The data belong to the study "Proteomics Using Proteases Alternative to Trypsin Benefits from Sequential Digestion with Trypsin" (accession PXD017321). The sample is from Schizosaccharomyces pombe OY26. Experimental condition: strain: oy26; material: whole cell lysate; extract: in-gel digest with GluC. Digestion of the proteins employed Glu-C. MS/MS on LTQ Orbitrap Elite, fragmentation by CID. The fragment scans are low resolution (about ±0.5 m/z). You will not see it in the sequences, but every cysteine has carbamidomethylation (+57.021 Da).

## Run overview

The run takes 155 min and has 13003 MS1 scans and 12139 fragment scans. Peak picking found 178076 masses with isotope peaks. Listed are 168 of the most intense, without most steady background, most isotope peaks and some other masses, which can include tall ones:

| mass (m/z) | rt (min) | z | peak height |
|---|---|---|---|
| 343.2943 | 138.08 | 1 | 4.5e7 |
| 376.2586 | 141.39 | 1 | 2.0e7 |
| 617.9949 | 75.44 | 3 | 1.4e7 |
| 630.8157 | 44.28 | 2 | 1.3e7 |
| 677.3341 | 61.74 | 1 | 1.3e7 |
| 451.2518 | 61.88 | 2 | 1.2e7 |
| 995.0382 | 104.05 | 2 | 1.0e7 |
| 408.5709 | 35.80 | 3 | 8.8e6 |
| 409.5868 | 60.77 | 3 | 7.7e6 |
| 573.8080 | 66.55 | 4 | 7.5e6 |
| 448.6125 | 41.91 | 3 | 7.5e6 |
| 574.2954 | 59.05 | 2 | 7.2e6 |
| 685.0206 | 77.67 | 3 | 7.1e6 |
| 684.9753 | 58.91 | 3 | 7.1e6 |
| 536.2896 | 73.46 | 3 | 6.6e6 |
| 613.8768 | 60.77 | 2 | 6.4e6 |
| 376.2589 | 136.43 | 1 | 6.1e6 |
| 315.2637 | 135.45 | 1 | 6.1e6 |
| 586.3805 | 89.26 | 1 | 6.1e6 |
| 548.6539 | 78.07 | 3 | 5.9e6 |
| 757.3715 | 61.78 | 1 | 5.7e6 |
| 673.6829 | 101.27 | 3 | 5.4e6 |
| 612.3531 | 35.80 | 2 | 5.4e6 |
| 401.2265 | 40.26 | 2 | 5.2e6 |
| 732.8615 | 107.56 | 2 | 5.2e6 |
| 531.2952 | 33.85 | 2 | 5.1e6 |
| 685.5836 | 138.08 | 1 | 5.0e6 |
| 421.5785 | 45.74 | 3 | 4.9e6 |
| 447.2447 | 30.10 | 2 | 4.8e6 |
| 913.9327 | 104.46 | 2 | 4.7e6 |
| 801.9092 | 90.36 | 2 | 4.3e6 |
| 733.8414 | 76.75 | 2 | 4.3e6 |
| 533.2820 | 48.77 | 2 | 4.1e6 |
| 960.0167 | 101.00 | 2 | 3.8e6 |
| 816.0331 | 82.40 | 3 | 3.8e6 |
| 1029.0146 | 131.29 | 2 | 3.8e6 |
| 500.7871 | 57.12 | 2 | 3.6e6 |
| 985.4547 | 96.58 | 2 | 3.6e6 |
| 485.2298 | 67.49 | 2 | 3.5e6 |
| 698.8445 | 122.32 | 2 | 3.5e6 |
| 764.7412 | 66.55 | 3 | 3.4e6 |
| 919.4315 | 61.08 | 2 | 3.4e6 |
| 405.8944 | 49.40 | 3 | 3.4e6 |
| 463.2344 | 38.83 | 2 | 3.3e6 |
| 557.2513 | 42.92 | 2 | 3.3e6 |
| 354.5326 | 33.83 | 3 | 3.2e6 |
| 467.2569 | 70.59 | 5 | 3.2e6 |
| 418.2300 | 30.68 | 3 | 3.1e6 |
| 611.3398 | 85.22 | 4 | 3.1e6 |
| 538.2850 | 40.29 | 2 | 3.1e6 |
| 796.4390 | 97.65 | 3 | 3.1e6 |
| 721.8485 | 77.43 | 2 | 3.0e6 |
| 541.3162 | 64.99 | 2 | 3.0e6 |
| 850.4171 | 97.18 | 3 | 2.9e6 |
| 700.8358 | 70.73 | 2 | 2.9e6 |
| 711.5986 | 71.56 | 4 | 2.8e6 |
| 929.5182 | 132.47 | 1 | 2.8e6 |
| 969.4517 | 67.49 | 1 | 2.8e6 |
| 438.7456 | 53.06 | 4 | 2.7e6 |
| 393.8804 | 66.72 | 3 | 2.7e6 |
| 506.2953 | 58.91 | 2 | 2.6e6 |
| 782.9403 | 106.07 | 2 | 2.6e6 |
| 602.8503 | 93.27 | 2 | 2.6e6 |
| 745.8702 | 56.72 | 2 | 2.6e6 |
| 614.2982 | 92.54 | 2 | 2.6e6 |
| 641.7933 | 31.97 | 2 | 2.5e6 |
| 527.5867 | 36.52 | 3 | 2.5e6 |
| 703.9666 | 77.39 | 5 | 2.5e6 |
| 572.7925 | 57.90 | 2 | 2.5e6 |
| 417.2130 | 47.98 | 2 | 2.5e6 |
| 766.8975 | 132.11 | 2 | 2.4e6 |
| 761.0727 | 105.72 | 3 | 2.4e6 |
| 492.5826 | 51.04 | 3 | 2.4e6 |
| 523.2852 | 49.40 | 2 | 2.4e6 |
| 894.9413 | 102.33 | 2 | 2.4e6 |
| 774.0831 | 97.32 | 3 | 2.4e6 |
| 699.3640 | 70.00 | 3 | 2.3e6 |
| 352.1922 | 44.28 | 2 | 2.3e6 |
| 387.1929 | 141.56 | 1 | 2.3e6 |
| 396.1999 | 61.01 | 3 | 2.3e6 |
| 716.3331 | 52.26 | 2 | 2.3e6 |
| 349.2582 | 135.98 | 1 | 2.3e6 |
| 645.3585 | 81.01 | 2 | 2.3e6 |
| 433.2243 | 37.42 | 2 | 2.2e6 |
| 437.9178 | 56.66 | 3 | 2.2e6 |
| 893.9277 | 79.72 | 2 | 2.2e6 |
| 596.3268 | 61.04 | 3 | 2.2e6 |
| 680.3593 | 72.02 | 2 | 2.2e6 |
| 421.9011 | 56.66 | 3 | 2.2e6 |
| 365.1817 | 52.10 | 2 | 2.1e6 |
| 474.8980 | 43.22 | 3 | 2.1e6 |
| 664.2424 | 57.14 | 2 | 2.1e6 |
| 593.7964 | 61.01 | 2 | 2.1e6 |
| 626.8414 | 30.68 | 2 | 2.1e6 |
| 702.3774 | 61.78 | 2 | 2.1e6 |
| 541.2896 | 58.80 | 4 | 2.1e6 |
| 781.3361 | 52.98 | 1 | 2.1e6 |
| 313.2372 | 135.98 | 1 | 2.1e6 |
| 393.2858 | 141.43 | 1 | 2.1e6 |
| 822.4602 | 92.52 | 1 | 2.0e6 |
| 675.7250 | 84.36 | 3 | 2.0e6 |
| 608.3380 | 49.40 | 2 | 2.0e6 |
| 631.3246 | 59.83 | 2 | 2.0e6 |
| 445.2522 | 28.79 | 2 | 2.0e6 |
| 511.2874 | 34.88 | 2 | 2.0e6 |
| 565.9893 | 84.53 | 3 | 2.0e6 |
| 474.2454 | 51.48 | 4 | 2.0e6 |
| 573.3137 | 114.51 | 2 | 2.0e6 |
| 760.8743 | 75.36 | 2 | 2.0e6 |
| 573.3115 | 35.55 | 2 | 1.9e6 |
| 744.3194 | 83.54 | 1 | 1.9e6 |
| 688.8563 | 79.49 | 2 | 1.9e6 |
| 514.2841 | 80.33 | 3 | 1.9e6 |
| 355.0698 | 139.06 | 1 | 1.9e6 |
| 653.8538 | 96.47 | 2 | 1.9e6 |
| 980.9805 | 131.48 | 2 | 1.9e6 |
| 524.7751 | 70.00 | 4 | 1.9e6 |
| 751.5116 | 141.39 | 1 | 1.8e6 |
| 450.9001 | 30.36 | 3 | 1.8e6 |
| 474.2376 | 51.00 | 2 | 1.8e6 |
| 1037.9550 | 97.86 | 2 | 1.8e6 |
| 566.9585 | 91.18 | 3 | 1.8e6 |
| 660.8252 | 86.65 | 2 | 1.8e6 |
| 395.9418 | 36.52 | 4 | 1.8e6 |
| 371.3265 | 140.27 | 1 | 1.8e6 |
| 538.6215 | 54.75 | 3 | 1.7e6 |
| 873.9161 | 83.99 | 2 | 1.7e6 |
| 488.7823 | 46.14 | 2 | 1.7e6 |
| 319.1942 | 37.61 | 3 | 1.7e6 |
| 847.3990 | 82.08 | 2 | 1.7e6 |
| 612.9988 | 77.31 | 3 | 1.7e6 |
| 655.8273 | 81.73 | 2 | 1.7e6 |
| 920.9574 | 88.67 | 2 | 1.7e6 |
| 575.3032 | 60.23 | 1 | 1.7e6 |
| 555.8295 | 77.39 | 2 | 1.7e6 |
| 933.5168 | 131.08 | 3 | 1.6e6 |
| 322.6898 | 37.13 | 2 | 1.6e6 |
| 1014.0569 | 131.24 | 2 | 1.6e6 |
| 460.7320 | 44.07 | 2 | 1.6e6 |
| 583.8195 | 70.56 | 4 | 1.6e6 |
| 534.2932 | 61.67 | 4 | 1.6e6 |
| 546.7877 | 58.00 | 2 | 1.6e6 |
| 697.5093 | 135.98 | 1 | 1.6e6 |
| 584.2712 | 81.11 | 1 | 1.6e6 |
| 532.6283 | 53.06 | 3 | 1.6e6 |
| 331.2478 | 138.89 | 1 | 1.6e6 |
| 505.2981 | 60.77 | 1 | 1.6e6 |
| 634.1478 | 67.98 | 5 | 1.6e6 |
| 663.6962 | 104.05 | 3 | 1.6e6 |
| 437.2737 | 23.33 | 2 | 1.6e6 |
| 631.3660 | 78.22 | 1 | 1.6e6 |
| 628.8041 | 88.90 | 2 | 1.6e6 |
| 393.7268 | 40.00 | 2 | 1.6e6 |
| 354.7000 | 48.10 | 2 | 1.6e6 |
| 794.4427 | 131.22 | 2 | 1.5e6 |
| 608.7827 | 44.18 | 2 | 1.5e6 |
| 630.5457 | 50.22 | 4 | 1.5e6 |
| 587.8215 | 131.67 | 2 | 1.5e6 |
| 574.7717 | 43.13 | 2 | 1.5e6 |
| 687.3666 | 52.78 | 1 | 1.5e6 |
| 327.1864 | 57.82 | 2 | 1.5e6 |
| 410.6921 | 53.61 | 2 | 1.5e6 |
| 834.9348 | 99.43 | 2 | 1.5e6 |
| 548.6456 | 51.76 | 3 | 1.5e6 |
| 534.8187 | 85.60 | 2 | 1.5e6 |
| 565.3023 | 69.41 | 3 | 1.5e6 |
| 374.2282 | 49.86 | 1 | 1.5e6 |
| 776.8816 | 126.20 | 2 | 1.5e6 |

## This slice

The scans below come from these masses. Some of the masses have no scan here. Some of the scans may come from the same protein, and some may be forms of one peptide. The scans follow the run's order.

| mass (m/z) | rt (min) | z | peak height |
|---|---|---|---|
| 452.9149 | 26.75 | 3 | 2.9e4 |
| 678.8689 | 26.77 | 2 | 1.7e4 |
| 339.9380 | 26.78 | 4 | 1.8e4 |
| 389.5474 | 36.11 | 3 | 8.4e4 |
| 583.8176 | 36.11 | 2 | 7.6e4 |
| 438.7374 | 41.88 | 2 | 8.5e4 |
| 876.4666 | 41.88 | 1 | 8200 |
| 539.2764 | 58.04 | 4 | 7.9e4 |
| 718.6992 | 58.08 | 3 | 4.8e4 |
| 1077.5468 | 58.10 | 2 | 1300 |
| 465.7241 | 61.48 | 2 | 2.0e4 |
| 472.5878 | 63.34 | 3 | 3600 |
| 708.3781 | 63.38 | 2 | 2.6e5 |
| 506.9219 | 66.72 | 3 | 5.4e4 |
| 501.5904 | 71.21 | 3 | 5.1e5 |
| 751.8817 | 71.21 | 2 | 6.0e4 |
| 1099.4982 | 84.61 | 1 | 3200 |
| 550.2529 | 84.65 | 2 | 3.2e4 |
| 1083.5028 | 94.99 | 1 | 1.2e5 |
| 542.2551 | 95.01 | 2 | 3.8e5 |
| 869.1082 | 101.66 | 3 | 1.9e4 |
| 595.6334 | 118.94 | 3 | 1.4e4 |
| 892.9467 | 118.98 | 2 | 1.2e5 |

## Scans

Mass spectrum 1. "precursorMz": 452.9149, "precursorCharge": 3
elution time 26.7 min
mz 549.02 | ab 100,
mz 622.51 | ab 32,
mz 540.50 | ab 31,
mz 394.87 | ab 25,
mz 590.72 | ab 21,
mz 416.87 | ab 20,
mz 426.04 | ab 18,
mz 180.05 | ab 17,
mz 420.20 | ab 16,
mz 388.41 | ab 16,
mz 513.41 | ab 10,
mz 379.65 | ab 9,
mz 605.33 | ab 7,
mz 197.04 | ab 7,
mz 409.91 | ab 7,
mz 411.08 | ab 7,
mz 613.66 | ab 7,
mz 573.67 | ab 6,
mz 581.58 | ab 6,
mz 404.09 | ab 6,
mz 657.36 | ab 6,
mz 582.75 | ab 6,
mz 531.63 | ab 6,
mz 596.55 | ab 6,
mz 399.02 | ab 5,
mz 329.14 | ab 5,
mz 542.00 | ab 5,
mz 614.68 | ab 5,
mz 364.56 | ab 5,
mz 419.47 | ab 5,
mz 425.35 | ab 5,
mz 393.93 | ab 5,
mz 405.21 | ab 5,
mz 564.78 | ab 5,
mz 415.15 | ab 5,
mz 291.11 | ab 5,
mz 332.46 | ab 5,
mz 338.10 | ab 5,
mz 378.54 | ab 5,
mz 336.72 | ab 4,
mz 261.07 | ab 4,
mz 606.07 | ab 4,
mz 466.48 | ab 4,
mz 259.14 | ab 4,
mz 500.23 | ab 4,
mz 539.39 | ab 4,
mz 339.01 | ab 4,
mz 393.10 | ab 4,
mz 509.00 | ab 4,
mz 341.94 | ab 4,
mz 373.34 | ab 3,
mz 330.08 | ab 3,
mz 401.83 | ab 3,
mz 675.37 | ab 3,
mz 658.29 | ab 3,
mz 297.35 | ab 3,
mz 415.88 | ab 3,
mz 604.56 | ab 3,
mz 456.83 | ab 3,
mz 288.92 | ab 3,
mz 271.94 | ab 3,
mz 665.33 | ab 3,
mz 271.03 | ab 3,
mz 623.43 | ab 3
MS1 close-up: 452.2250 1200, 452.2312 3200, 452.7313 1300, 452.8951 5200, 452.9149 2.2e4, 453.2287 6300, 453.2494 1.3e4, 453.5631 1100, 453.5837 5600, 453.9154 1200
Assignments: {"261.07": "b2", "513.41": "y8^2", "549.02": "y9^2", "622.51": "y10^2"}
Candidate peptides:
- LM(+15.99)ALKKNHKEE: 0.99
Protein: Keratin, type I cytoskeletal 9 (KRT9, P35527, Homo sapiens) (or a close relative), a common contaminant

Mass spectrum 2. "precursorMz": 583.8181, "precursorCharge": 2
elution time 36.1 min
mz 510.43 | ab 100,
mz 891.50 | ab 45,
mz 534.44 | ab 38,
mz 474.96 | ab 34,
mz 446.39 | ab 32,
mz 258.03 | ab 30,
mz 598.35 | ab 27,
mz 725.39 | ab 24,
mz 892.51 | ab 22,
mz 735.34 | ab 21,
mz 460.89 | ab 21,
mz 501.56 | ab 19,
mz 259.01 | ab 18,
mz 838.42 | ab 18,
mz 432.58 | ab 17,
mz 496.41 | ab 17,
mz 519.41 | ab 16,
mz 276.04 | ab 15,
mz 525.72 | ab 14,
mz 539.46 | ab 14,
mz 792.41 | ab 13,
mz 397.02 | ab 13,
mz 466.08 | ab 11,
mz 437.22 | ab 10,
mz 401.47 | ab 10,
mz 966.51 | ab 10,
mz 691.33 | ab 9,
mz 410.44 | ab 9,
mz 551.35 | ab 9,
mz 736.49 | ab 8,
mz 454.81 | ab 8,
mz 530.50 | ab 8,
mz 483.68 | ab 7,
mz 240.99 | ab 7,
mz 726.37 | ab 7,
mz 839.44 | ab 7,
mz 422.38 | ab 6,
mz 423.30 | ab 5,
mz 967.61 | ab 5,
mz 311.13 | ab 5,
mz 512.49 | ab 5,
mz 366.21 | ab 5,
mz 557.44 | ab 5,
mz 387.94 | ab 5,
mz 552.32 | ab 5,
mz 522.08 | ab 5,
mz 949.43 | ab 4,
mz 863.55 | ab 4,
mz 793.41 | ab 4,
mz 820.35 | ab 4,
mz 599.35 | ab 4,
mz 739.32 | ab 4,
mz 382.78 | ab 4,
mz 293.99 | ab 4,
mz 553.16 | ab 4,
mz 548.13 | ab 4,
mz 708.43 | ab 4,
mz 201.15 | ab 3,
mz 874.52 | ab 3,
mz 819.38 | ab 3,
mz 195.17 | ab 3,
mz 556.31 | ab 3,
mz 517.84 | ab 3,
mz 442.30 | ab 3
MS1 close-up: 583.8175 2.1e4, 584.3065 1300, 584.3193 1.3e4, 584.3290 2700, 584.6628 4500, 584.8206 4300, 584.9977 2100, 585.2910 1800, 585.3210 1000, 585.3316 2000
Assignments: {"201.15": "b2", "258.03": "y2-18", "276.04": "y2", "311.13": "b3-18", "442.30": "b4", "446.39": "b8^2", "474.96": "y8-18^2", "510.43": "b9^2", "534.44": "y9^2", "598.35": "b5", "599.35": "b5 iso1", "725.39": "y6", "726.37": "y6 iso1", "735.34": "b6", "736.49": "b6 iso1", "792.41": "b7", "793.41": "b7 iso1", "820.35": "y7-18", "838.42": "y7", "839.44": "y7 iso1", "863.55": "a8", "874.52": "b8-17", "891.50": "b8", "892.51": "b8 iso1", "949.43": "y8-17", "966.51": "y8", "967.61": "y8 iso1"}
Candidate peptides:
- VTQLRHGVQE: 0.99
Protein: Keratin, type I cytoskeletal 9 (KRT9, P35527, Homo sapiens) (or a close relative), a common contaminant

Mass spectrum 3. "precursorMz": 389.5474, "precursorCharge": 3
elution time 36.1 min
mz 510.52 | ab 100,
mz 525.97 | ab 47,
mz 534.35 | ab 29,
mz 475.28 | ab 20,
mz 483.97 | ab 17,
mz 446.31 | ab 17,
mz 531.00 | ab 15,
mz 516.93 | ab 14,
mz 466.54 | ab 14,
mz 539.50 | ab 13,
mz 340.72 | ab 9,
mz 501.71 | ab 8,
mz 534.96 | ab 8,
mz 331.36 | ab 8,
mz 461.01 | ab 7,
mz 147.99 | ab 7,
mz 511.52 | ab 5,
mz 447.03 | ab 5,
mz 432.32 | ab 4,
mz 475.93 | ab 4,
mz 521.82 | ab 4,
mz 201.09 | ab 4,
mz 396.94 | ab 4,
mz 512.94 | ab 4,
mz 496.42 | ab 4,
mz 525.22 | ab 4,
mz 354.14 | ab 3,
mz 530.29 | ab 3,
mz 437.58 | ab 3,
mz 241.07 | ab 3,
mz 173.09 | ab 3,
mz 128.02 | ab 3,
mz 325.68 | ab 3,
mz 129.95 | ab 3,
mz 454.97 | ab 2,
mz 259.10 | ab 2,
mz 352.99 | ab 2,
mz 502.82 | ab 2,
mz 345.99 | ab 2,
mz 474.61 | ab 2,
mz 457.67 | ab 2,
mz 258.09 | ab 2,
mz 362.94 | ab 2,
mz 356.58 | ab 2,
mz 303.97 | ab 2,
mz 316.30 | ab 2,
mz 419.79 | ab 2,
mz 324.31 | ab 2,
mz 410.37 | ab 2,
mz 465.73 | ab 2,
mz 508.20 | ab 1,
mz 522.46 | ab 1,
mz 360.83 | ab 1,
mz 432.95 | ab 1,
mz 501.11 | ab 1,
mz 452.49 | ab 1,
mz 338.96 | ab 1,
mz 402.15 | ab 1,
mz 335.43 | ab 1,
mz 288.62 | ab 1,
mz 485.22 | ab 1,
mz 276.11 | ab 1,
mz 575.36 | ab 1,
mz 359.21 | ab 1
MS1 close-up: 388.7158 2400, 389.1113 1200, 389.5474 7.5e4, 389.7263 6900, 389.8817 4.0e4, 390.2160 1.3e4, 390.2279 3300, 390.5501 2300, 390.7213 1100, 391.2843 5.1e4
The same neutral mass as scan 2, at another charge and at about the same time. Shared peaks include scan 2's b2, b8^2, b9^2 and y9^2.
Assignments: {"147.99": "y1", "173.09": "a2", "201.09": "b2", "258.09": "y2-18", "340.72": "b9^3", "432.32": "y4", "446.31": "b8^2", "483.97": "y8^2", "501.71": "b9-17^2 or b9-18^2", "510.52": "b9^2", "534.35": "y9^2"}
Candidate peptides:
- VTQLRHGVQE: 0.99
Protein: Keratin, type I cytoskeletal 9 (KRT9, P35527, Homo sapiens) (or a close relative), a common contaminant

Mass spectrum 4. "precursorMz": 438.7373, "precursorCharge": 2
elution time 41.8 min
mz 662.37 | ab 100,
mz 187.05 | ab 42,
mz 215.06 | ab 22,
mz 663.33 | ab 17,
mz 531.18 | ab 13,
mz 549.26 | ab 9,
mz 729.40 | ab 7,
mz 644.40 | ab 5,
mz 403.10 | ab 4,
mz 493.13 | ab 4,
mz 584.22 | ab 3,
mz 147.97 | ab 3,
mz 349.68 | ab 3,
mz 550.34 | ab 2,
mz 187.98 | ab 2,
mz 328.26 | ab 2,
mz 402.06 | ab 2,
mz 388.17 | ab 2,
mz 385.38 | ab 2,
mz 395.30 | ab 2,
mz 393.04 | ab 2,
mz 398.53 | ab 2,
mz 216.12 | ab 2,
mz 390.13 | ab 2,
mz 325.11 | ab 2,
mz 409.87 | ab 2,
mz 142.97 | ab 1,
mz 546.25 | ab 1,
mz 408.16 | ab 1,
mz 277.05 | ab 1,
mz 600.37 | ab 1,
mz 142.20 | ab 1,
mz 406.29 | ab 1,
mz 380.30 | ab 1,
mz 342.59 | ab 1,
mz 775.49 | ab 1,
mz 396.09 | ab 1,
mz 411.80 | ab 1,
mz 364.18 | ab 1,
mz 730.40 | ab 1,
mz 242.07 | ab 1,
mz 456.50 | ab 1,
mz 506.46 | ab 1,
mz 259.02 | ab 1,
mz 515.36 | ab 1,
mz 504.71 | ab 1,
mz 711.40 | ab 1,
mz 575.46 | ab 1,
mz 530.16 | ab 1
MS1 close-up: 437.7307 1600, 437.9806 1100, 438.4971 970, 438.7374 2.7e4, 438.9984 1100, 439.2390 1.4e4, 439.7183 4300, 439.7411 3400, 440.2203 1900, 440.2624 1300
Assignments: {"147.97": "y1", "187.05": "a2", "215.06": "b2", "403.10": "y4-18", "531.18": "y5-18", "549.26": "y5", "550.34": "y5 iso1", "644.40": "y6-18", "662.37": "y6", "663.33": "y6 iso1", "729.40": "b7", "730.40": "b7 iso1"}
Candidate peptides:
- TILKGSEE: 0.99
Protein: Large ribosomal subunit protein uL1A (rpl102, O14363)

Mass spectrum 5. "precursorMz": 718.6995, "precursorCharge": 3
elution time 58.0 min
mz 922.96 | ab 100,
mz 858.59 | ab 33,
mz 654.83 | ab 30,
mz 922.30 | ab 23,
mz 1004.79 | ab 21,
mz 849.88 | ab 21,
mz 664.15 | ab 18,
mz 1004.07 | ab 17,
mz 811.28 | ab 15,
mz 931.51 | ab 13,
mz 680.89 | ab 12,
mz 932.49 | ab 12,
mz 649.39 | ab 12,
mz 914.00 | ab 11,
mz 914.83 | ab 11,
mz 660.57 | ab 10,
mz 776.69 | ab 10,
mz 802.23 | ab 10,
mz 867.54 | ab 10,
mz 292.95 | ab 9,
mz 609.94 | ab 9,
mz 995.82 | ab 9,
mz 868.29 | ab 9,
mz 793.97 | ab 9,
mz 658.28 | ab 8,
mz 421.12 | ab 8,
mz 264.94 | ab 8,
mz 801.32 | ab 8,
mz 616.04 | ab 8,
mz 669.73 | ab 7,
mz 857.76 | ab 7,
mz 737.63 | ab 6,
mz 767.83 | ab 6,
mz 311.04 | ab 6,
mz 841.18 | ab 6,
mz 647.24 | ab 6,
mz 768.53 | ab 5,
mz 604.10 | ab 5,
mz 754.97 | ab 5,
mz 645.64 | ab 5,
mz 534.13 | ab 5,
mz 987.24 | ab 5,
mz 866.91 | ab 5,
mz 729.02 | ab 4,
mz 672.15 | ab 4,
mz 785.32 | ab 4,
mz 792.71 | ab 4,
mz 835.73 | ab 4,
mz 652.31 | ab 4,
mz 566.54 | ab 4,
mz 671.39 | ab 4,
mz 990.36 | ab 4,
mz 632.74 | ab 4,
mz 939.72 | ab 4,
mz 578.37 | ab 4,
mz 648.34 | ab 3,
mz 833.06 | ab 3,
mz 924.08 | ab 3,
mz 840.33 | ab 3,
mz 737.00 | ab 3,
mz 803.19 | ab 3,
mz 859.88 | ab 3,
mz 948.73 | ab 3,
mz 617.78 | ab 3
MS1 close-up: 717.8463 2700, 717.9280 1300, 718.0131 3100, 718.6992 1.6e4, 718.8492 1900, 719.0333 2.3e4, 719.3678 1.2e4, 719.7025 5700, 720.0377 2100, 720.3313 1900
Assignments: {"311.04": "y2", "421.12": "b3", "534.13": "b4", "647.24": "b5", "654.83": "y10^2", "737.00": "b12^2", "811.28": "y13^2", "858.59": "b14^2", "867.54": "y14^2", "922.96": "b15^2", "931.51": "y15^2", "995.82": "y16^2 or b16-17^2", "1004.07": "b16^2"}
Candidate peptides:
- YEQLIAKNRKDIENQYE: 0.99
Protein: Keratin, type I cytoskeletal 9 (KRT9, P35527, Homo sapiens) (or a close relative), a common contaminant

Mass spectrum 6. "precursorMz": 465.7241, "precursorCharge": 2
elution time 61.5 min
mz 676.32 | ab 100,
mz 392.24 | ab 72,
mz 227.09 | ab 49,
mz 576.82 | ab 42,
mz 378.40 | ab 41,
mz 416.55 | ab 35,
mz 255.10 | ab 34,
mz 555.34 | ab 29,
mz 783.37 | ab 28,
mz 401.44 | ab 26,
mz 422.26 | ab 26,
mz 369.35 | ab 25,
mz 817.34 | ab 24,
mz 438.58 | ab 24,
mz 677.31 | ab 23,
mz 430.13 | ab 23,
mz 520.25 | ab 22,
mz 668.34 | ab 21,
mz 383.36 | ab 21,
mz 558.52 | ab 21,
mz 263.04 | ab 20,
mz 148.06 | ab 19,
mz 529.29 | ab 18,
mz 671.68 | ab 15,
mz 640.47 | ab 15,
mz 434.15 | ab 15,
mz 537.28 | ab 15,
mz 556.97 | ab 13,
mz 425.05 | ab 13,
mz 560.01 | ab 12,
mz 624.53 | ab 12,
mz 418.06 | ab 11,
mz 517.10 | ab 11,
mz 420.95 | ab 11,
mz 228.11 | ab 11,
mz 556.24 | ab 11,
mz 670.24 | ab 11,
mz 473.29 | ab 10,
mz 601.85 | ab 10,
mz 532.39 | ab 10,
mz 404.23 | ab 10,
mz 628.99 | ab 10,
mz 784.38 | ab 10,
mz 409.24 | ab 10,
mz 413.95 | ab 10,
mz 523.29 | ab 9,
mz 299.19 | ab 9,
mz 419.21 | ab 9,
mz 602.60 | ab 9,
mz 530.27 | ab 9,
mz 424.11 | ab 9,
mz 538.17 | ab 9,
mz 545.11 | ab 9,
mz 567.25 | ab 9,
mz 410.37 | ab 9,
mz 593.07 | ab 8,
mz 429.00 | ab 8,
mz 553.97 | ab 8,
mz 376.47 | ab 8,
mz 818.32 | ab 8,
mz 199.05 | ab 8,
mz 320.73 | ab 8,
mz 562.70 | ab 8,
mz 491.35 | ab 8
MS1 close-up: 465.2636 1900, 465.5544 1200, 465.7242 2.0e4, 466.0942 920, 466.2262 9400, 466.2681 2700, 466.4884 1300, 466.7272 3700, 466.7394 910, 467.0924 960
Assignments: no ion series assigned
Candidate peptides: unknown

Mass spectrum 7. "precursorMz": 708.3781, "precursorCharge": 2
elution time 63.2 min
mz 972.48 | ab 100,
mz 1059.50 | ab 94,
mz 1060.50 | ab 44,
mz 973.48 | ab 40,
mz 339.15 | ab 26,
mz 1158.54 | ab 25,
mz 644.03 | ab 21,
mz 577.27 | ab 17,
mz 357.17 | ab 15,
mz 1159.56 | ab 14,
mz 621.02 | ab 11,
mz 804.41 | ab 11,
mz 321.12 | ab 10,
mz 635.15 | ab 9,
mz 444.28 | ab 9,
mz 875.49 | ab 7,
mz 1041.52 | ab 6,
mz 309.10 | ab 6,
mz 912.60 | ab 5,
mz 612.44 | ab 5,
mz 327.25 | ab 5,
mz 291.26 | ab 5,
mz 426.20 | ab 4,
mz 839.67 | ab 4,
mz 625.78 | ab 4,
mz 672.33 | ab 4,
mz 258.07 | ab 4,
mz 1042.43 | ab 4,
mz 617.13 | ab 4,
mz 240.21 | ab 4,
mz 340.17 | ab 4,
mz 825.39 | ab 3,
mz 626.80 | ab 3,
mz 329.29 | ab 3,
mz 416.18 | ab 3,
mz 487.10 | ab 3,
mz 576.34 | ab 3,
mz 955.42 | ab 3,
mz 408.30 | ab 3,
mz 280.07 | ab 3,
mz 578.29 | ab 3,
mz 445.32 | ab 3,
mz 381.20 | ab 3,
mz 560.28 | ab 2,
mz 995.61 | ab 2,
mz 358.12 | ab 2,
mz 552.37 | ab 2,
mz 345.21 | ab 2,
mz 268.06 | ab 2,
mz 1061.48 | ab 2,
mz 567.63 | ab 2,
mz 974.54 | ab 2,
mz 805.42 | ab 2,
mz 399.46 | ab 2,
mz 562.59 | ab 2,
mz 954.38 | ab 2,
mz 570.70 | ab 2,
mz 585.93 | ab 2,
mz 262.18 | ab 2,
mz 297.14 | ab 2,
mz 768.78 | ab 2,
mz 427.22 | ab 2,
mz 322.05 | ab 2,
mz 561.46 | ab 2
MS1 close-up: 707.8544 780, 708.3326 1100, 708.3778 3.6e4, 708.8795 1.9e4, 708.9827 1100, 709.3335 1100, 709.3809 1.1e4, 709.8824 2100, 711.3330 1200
Assignments: {"240.21": "b2-18", "258.07": "b2", "329.29": "a3", "339.15": "b3-18", "357.17": "b3", "358.12": "b3 iso1", "416.18": "a4", "426.20": "b4-18", "444.28": "b4", "445.32": "b4 iso1", "560.28": "y5-17", "577.27": "y5", "578.29": "y5 iso1", "612.44": "b6", "635.15": "b12^2 or y12-18^2", "644.03": "y12^2", "672.33": "y6-18", "804.41": "y7", "805.42": "y7 iso1", "875.49": "y8", "955.42": "y9-17", "972.48": "y9", "973.48": "y9 iso1", "995.61": "b9", "1041.52": "y10-18", "1059.50": "y10", "1060.50": "y10 iso1", "1158.54": "y11", "1159.56": "y11 iso1"}
Candidate peptides:
- (+42.01)-SKVSPANIRSSVE: 0.99
Protein: Large ribosomal subunit protein uL1A (rpl102, O14363)

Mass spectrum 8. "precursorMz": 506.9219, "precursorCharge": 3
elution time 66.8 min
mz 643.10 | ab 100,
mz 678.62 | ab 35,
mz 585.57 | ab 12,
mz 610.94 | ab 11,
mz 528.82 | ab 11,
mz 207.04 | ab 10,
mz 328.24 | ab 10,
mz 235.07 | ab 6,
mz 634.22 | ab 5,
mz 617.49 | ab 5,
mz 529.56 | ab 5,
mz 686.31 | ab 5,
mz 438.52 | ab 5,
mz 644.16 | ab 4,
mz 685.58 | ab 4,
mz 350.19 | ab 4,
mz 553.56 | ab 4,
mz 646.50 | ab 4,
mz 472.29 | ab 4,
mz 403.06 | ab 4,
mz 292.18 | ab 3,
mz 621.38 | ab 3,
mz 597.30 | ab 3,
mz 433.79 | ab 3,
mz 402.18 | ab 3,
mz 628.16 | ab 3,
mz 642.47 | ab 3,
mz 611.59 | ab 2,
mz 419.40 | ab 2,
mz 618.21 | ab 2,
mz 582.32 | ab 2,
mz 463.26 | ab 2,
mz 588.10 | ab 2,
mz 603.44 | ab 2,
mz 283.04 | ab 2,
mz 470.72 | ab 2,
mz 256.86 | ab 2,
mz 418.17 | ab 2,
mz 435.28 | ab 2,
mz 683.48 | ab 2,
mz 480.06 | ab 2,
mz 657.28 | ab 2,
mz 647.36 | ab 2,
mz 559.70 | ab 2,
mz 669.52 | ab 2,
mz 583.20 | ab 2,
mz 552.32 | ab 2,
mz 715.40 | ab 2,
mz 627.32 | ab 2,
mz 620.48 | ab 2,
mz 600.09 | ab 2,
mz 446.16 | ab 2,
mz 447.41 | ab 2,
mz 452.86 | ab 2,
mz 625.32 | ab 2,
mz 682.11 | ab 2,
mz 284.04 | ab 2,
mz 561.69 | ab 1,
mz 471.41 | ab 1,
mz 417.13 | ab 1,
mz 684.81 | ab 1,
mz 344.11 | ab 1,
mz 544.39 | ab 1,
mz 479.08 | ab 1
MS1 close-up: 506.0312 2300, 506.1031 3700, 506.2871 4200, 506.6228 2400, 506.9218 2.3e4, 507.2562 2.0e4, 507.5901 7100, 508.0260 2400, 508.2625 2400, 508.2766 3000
Assignments: {"207.04": "a2", "235.07": "b2", "292.18": "y2-18", "350.19": "b3", "463.26": "b4", "472.29": "y7^2", "528.82": "y8^2", "585.57": "y9^2", "643.10": "y10^2", "678.62": "y11^2"}
Candidate peptides:
- YADILM(+15.99)QTEKKY: 0.99
Protein: Small ribosomal subunit protein uS5 (rps2, O74892)

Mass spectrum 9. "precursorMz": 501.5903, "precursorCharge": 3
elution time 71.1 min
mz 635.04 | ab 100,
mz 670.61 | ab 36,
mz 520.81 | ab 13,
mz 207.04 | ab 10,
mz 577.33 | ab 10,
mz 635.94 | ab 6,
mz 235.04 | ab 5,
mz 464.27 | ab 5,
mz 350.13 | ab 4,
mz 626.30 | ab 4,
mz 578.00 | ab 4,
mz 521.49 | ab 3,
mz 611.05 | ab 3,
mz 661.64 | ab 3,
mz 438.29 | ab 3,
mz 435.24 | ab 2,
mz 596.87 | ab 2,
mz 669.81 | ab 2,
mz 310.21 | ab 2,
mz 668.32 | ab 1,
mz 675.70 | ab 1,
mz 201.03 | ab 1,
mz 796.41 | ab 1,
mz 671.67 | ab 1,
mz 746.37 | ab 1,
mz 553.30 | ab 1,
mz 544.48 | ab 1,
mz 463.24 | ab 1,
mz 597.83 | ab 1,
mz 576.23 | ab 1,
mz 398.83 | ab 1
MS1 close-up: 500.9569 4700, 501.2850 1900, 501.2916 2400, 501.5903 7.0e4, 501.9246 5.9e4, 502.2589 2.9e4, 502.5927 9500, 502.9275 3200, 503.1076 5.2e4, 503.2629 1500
Against scan 8, the neutral mass is about 15.99 Da lighter. Shared peaks include that scan's b2, b3 and b4. Moved by the same mass, divided by the ion's charge: that scan's y7^2 to 464.27, y8^2 to 520.81, y9^2 to 577.33, y10^2 to 635.04, y11^2 to 670.61.
Assignments: {"207.04": "a2", "235.04": "b2", "350.13": "b3", "435.24": "a4", "438.29": "y3", "463.24": "b4", "464.27": "y7^2", "520.81": "y8^2", "577.33": "y9^2", "635.04": "y10^2", "670.61": "y11^2", "796.41": "y6"}
Candidate peptides:
- YADILMQTEKKY: 0.99
Protein: Small ribosomal subunit protein uS5 (rps2, O74892)

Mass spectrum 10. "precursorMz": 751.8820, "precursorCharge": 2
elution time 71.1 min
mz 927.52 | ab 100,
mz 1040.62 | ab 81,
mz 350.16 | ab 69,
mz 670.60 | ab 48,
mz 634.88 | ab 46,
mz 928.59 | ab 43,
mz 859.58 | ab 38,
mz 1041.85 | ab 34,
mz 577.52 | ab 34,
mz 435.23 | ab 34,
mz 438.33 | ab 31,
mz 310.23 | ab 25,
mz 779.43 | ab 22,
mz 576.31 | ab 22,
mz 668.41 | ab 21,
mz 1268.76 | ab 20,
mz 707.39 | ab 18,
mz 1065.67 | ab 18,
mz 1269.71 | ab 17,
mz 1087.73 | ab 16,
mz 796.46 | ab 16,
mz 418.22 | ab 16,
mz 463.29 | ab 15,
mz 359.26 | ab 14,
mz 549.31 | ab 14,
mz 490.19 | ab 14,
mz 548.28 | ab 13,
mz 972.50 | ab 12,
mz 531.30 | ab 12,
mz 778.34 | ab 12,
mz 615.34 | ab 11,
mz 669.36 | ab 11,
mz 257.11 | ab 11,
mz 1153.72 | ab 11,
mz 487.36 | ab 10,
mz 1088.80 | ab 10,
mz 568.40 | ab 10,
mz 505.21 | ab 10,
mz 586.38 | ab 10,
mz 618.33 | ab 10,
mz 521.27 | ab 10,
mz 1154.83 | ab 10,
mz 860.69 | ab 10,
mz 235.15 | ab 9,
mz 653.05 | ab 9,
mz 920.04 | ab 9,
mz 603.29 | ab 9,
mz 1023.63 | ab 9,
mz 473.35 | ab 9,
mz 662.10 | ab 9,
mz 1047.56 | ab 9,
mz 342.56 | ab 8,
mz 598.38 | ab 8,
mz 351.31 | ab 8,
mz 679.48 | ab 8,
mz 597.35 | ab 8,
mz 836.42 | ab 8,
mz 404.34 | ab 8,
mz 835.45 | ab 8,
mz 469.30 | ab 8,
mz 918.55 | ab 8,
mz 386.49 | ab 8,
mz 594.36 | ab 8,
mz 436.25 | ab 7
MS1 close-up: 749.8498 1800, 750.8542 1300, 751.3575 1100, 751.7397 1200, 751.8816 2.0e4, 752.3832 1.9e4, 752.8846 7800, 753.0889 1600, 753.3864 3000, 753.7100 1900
The same neutral mass as scan 9, in a different charge state and at about the same time. Recurring here: scan 9's b2, b3, b4, y3, y6, y9^2, y10^2 and y11^2.
Assignments: {"235.15": "b2", "310.23": "y2", "350.16": "b3", "351.31": "b3 iso1", "435.23": "a4", "438.33": "y3", "463.29": "b4", "548.28": "a5", "549.31": "y4-18", "576.31": "b5", "577.52": "y9^2", "597.35": "b10^2", "634.88": "y10^2", "668.41": "y5", "669.36": "y5 iso1", "670.60": "y11^2", "707.39": "b6", "779.43": "y6-17", "796.46": "y6", "835.45": "b7", "918.55": "b8-18", "927.52": "y7", "928.59": "y7 iso1", "1040.62": "y8", "1047.56": "b9-18", "1065.67": "b9", "1153.72": "y9", "1268.76": "y10", "1269.71": "y10 iso1"}
Candidate peptides:
- YADILMQTEKKY: 0.99
Protein: Small ribosomal subunit protein uS5 (rps2, O74892)

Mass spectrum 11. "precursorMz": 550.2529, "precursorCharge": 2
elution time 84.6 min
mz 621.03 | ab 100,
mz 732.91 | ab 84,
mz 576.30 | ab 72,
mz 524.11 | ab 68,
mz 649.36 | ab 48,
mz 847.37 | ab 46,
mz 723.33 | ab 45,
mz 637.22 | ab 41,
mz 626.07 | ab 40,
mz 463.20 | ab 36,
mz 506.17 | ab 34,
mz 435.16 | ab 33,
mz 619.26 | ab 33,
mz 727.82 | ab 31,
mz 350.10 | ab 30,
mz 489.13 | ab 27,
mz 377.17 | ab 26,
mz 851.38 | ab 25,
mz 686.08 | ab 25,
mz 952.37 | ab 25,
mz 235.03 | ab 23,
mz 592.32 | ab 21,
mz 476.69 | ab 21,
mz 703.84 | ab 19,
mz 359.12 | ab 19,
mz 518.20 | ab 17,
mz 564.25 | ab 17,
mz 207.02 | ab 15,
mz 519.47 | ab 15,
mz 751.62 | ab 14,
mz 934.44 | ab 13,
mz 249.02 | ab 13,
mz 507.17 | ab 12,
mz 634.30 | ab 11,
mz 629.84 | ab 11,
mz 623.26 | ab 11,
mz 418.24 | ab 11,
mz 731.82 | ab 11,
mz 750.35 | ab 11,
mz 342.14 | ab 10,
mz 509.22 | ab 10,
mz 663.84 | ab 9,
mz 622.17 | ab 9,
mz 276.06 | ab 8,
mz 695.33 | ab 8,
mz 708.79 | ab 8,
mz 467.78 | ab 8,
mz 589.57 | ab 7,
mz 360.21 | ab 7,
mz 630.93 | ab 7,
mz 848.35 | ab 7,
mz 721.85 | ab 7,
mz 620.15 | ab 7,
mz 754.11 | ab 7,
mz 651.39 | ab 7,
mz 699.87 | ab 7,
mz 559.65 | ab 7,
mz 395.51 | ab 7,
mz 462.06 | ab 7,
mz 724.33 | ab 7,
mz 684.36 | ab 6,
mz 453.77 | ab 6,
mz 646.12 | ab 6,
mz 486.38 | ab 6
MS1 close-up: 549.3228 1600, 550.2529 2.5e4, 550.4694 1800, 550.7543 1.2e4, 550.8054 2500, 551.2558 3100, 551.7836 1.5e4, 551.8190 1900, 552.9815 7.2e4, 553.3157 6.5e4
Relative to scan 8, this peptide measures about 419.25 Da lighter. The peaks in common include that scan's b2, b3 and b4.
Assignments: {"207.02": "a2", "235.03": "b2", "249.02": "y2", "350.10": "b3", "359.12": "y3-18", "377.17": "y3", "463.20": "b4", "524.11": "y4", "576.30": "b5", "637.22": "y5", "695.33": "a6", "723.33": "b6", "724.33": "b6 iso1", "750.35": "y6", "851.38": "b7", "934.44": "b8-18", "952.37": "b8"}
Candidate peptides:
- YADILM(+15.99)QTE: 0.99
Protein: Small ribosomal subunit protein uS5 (rps2, O74892)

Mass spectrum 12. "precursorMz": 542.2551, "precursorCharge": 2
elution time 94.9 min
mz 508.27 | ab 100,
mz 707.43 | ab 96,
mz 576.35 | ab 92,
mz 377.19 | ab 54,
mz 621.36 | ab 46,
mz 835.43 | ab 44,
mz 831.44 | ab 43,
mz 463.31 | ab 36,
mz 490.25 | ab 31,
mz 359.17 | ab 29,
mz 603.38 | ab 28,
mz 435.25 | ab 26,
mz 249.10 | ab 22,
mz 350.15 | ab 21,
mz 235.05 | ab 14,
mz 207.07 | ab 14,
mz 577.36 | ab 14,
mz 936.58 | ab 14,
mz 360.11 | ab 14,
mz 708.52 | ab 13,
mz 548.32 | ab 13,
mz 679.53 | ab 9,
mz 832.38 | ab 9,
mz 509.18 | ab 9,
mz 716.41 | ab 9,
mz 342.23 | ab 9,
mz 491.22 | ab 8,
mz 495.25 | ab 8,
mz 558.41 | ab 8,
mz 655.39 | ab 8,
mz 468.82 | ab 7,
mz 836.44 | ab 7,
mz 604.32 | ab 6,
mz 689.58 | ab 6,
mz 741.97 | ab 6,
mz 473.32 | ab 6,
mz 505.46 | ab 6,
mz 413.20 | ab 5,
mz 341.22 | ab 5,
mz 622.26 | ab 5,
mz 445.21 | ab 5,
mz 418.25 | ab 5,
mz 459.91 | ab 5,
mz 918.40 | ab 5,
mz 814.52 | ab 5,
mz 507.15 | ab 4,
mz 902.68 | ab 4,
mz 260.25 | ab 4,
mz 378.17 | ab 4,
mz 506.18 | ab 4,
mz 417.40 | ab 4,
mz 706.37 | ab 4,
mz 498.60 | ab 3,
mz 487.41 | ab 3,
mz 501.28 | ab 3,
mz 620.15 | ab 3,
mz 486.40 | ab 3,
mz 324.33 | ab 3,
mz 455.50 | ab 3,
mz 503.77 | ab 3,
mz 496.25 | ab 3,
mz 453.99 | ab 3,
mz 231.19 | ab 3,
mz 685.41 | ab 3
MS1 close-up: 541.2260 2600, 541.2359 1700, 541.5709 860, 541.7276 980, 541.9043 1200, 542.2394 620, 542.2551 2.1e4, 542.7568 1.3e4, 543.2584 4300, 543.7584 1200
Compared with scan 11, this peptide measures about 16.00 Da lighter. Recurring here: that scan's b2, b3, b4, b5, y2 and y3. Moved by the same mass: that scan's b6 to 707.43, b7 to 835.43, b8 to 936.58, y4 to 508.27, y5 to 621.36.
Assignments: {"207.07": "a2", "231.19": "y2-18", "235.05": "b2", "249.10": "y2", "350.15": "b3", "359.17": "y3-18", "377.19": "y3", "378.17": "y3 iso1", "435.25": "a4", "445.21": "b4-18", "463.31": "b4", "508.27": "y4", "509.18": "y4 iso1", "548.32": "a5", "558.41": "b5-18", "576.35": "b5", "577.36": "b5 iso1", "603.38": "y5-18", "621.36": "y5", "622.26": "y5 iso1", "707.43": "b6", "708.52": "b6 iso1", "716.41": "y6-18", "835.43": "b7", "836.44": "b7 iso1", "918.40": "b8-18", "936.58": "b8"}
Candidate peptides:
- YADILMQTE: 0.99
Protein: Small ribosomal subunit protein uS5 (rps2, O74892)

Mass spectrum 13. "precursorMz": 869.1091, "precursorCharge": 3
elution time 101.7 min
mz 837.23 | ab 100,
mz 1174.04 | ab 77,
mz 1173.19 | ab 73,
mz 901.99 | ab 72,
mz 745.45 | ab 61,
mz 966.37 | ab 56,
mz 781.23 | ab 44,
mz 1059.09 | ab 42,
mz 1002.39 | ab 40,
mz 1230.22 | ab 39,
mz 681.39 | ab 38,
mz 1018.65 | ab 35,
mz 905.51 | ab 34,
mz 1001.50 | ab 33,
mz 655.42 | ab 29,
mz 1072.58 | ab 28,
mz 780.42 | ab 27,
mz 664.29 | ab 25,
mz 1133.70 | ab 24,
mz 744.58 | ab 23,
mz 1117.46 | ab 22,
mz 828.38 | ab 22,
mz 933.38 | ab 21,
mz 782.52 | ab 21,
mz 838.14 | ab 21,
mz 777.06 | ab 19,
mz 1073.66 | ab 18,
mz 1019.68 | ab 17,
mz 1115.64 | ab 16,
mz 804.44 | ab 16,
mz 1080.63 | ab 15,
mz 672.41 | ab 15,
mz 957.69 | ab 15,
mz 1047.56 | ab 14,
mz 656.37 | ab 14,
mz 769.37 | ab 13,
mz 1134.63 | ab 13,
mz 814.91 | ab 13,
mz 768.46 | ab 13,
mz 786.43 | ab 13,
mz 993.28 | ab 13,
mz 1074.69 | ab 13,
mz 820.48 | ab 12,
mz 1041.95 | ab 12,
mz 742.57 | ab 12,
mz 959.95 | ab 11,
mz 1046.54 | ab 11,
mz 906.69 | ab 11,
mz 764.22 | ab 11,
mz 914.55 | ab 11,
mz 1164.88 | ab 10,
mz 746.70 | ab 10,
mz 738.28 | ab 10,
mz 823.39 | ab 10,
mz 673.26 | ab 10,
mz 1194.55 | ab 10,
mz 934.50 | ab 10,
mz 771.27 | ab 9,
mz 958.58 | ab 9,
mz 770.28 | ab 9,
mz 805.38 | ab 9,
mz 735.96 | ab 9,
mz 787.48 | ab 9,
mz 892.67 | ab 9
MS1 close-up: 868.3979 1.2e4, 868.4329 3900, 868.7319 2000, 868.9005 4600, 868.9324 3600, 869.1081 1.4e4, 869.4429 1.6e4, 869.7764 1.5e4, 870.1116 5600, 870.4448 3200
Assignments: {"655.42": "b6", "656.37": "b6 iso1", "780.42": "b14^2", "804.44": "y7", "805.38": "y7 iso1", "837.23": "b15^2", "901.99": "b16^2", "905.51": "b8", "906.69": "b8 iso1", "933.38": "y8", "934.50": "y8 iso1", "966.37": "b17^2", "1001.50": "b18^2", "1018.65": "b9", "1019.68": "b9 iso1", "1046.54": "y9", "1115.64": "b20^2 or b10-18", "1117.46": "y10", "1133.70": "b10", "1134.63": "b10 iso1", "1173.19": "b21^2"}
Candidate peptides:
- LNSRLASYLDKVQALEEANNDLE: 0.99
Protein: Keratin, type I cytoskeletal 9 (KRT9, P35527, Homo sapiens) (or a close relative), a common contaminant

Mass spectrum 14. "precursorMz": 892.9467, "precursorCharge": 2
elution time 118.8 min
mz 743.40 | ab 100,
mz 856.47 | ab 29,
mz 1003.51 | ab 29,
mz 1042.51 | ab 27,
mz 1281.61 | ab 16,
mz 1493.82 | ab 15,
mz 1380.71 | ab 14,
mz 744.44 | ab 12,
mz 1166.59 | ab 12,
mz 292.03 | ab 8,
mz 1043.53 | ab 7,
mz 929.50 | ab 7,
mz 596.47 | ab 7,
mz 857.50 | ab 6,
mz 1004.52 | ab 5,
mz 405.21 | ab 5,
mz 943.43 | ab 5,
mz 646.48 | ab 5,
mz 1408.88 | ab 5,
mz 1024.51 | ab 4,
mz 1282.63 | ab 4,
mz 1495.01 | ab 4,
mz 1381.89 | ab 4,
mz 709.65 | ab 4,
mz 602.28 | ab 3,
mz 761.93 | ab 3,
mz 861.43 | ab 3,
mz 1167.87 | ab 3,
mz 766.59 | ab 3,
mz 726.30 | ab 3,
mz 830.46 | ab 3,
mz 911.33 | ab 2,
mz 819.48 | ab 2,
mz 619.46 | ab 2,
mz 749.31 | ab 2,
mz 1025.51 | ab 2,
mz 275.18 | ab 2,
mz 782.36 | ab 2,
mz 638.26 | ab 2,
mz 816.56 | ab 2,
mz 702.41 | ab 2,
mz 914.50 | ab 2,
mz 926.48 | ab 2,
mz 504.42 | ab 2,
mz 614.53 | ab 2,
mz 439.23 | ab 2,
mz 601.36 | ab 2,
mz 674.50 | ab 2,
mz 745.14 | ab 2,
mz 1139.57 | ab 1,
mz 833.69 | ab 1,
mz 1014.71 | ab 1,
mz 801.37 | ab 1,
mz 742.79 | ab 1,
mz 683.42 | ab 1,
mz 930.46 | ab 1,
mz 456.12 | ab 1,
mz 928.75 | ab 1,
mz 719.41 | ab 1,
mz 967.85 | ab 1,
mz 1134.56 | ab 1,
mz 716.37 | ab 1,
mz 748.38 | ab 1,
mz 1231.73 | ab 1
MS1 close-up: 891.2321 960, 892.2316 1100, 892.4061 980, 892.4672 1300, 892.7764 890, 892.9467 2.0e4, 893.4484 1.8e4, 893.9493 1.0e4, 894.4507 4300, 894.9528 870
Assignments: {"275.18": "b2-17", "292.03": "b2", "405.21": "b3", "601.36": "b5-18", "602.28": "b5-17", "619.46": "b5", "646.48": "y5", "726.30": "y6-17", "743.40": "y6", "744.44": "y6 iso1", "761.93": "b12^2", "782.36": "b6", "819.48": "b13^2", "856.47": "y7", "857.50": "y7 iso1", "911.33": "b7-18", "929.50": "b7", "930.46": "b7 iso1", "1003.51": "y8", "1004.52": "y8 iso1", "1024.51": "b8-18", "1042.51": "b8", "1043.53": "b8 iso1", "1139.57": "b9", "1166.59": "y9", "1281.61": "y10", "1282.63": "y10 iso1", "1380.71": "y11", "1381.89": "y11 iso1", "1408.88": "b11", "1493.82": "y12", "1495.01": "y12 iso1"}
Candidate peptides:
- YQIVDYFLPRLNDE: 0.99
Protein: Small ribosomal subunit protein uS5 (rps2, O74892)

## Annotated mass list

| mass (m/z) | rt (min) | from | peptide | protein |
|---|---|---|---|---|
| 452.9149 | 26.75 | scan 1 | LM(+15.99)ALKKNHKEE | KRT9 of Homo sapiens (or a close relative), a contaminant |
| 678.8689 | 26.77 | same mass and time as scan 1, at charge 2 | LM(+15.99)ALKKNHKEE | KRT9 of Homo sapiens (or a close relative), a contaminant |
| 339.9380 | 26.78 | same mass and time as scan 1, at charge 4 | LM(+15.99)ALKKNHKEE | KRT9 of Homo sapiens (or a close relative), a contaminant |
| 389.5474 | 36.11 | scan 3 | VTQLRHGVQE | KRT9 of Homo sapiens (or a close relative), a contaminant |
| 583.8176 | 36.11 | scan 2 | VTQLRHGVQE | KRT9 of Homo sapiens (or a close relative), a contaminant |
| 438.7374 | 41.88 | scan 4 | TILKGSEE | rpl102 |
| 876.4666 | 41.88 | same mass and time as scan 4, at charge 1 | TILKGSEE | rpl102 |
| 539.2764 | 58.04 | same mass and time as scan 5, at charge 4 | YEQLIAKNRKDIENQYE | KRT9 of Homo sapiens (or a close relative), a contaminant |
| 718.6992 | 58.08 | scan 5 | YEQLIAKNRKDIENQYE | KRT9 of Homo sapiens (or a close relative), a contaminant |
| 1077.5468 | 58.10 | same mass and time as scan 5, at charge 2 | YEQLIAKNRKDIENQYE | KRT9 of Homo sapiens (or a close relative), a contaminant |
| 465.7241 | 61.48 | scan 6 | unknown | - |
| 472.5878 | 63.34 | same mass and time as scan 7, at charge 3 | (+42.01)-SKVSPANIRSSVE | rpl102 |
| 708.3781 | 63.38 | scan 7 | (+42.01)-SKVSPANIRSSVE | rpl102 |
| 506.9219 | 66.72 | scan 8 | YADILM(+15.99)QTEKKY | rps2 |
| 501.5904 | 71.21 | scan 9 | YADILMQTEKKY | rps2 |
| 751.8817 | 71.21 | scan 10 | YADILMQTEKKY | rps2 |
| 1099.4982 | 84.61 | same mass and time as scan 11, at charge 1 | YADILM(+15.99)QTE | rps2 |
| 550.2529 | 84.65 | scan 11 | YADILM(+15.99)QTE | rps2 |
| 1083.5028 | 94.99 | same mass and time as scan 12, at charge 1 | YADILMQTE | rps2 |
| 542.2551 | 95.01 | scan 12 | YADILMQTE | rps2 |
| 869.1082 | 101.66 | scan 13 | LNSRLASYLDKVQALEEANNDLE | KRT9 of Homo sapiens (or a close relative), a contaminant |
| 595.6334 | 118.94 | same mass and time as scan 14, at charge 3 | YQIVDYFLPRLNDE | rps2 |
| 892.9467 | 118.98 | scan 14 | YQIVDYFLPRLNDE | rps2 |

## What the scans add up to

- Scans 1, 2, 3, 5 and 13: 4 peptides of Keratin, type I cytoskeletal 9 (KRT9, P35527, Homo sapiens), a common contaminant. These scans cover residues 160-182, 285-295, 330-346 and 370-379 of its 623 residues.
- Scans 4 and 7: 2 peptides of Large ribosomal subunit protein uL1A (rpl102, O14363). These scans cover residues 2-22 of its 216 residues.
- Scans 8, 9, 10, 11, 12 and 14: 3 peptides of Small ribosomal subunit protein uS5 (rps2, O74892). These scans cover residues 65-78 and 242-253 of its 253 residues.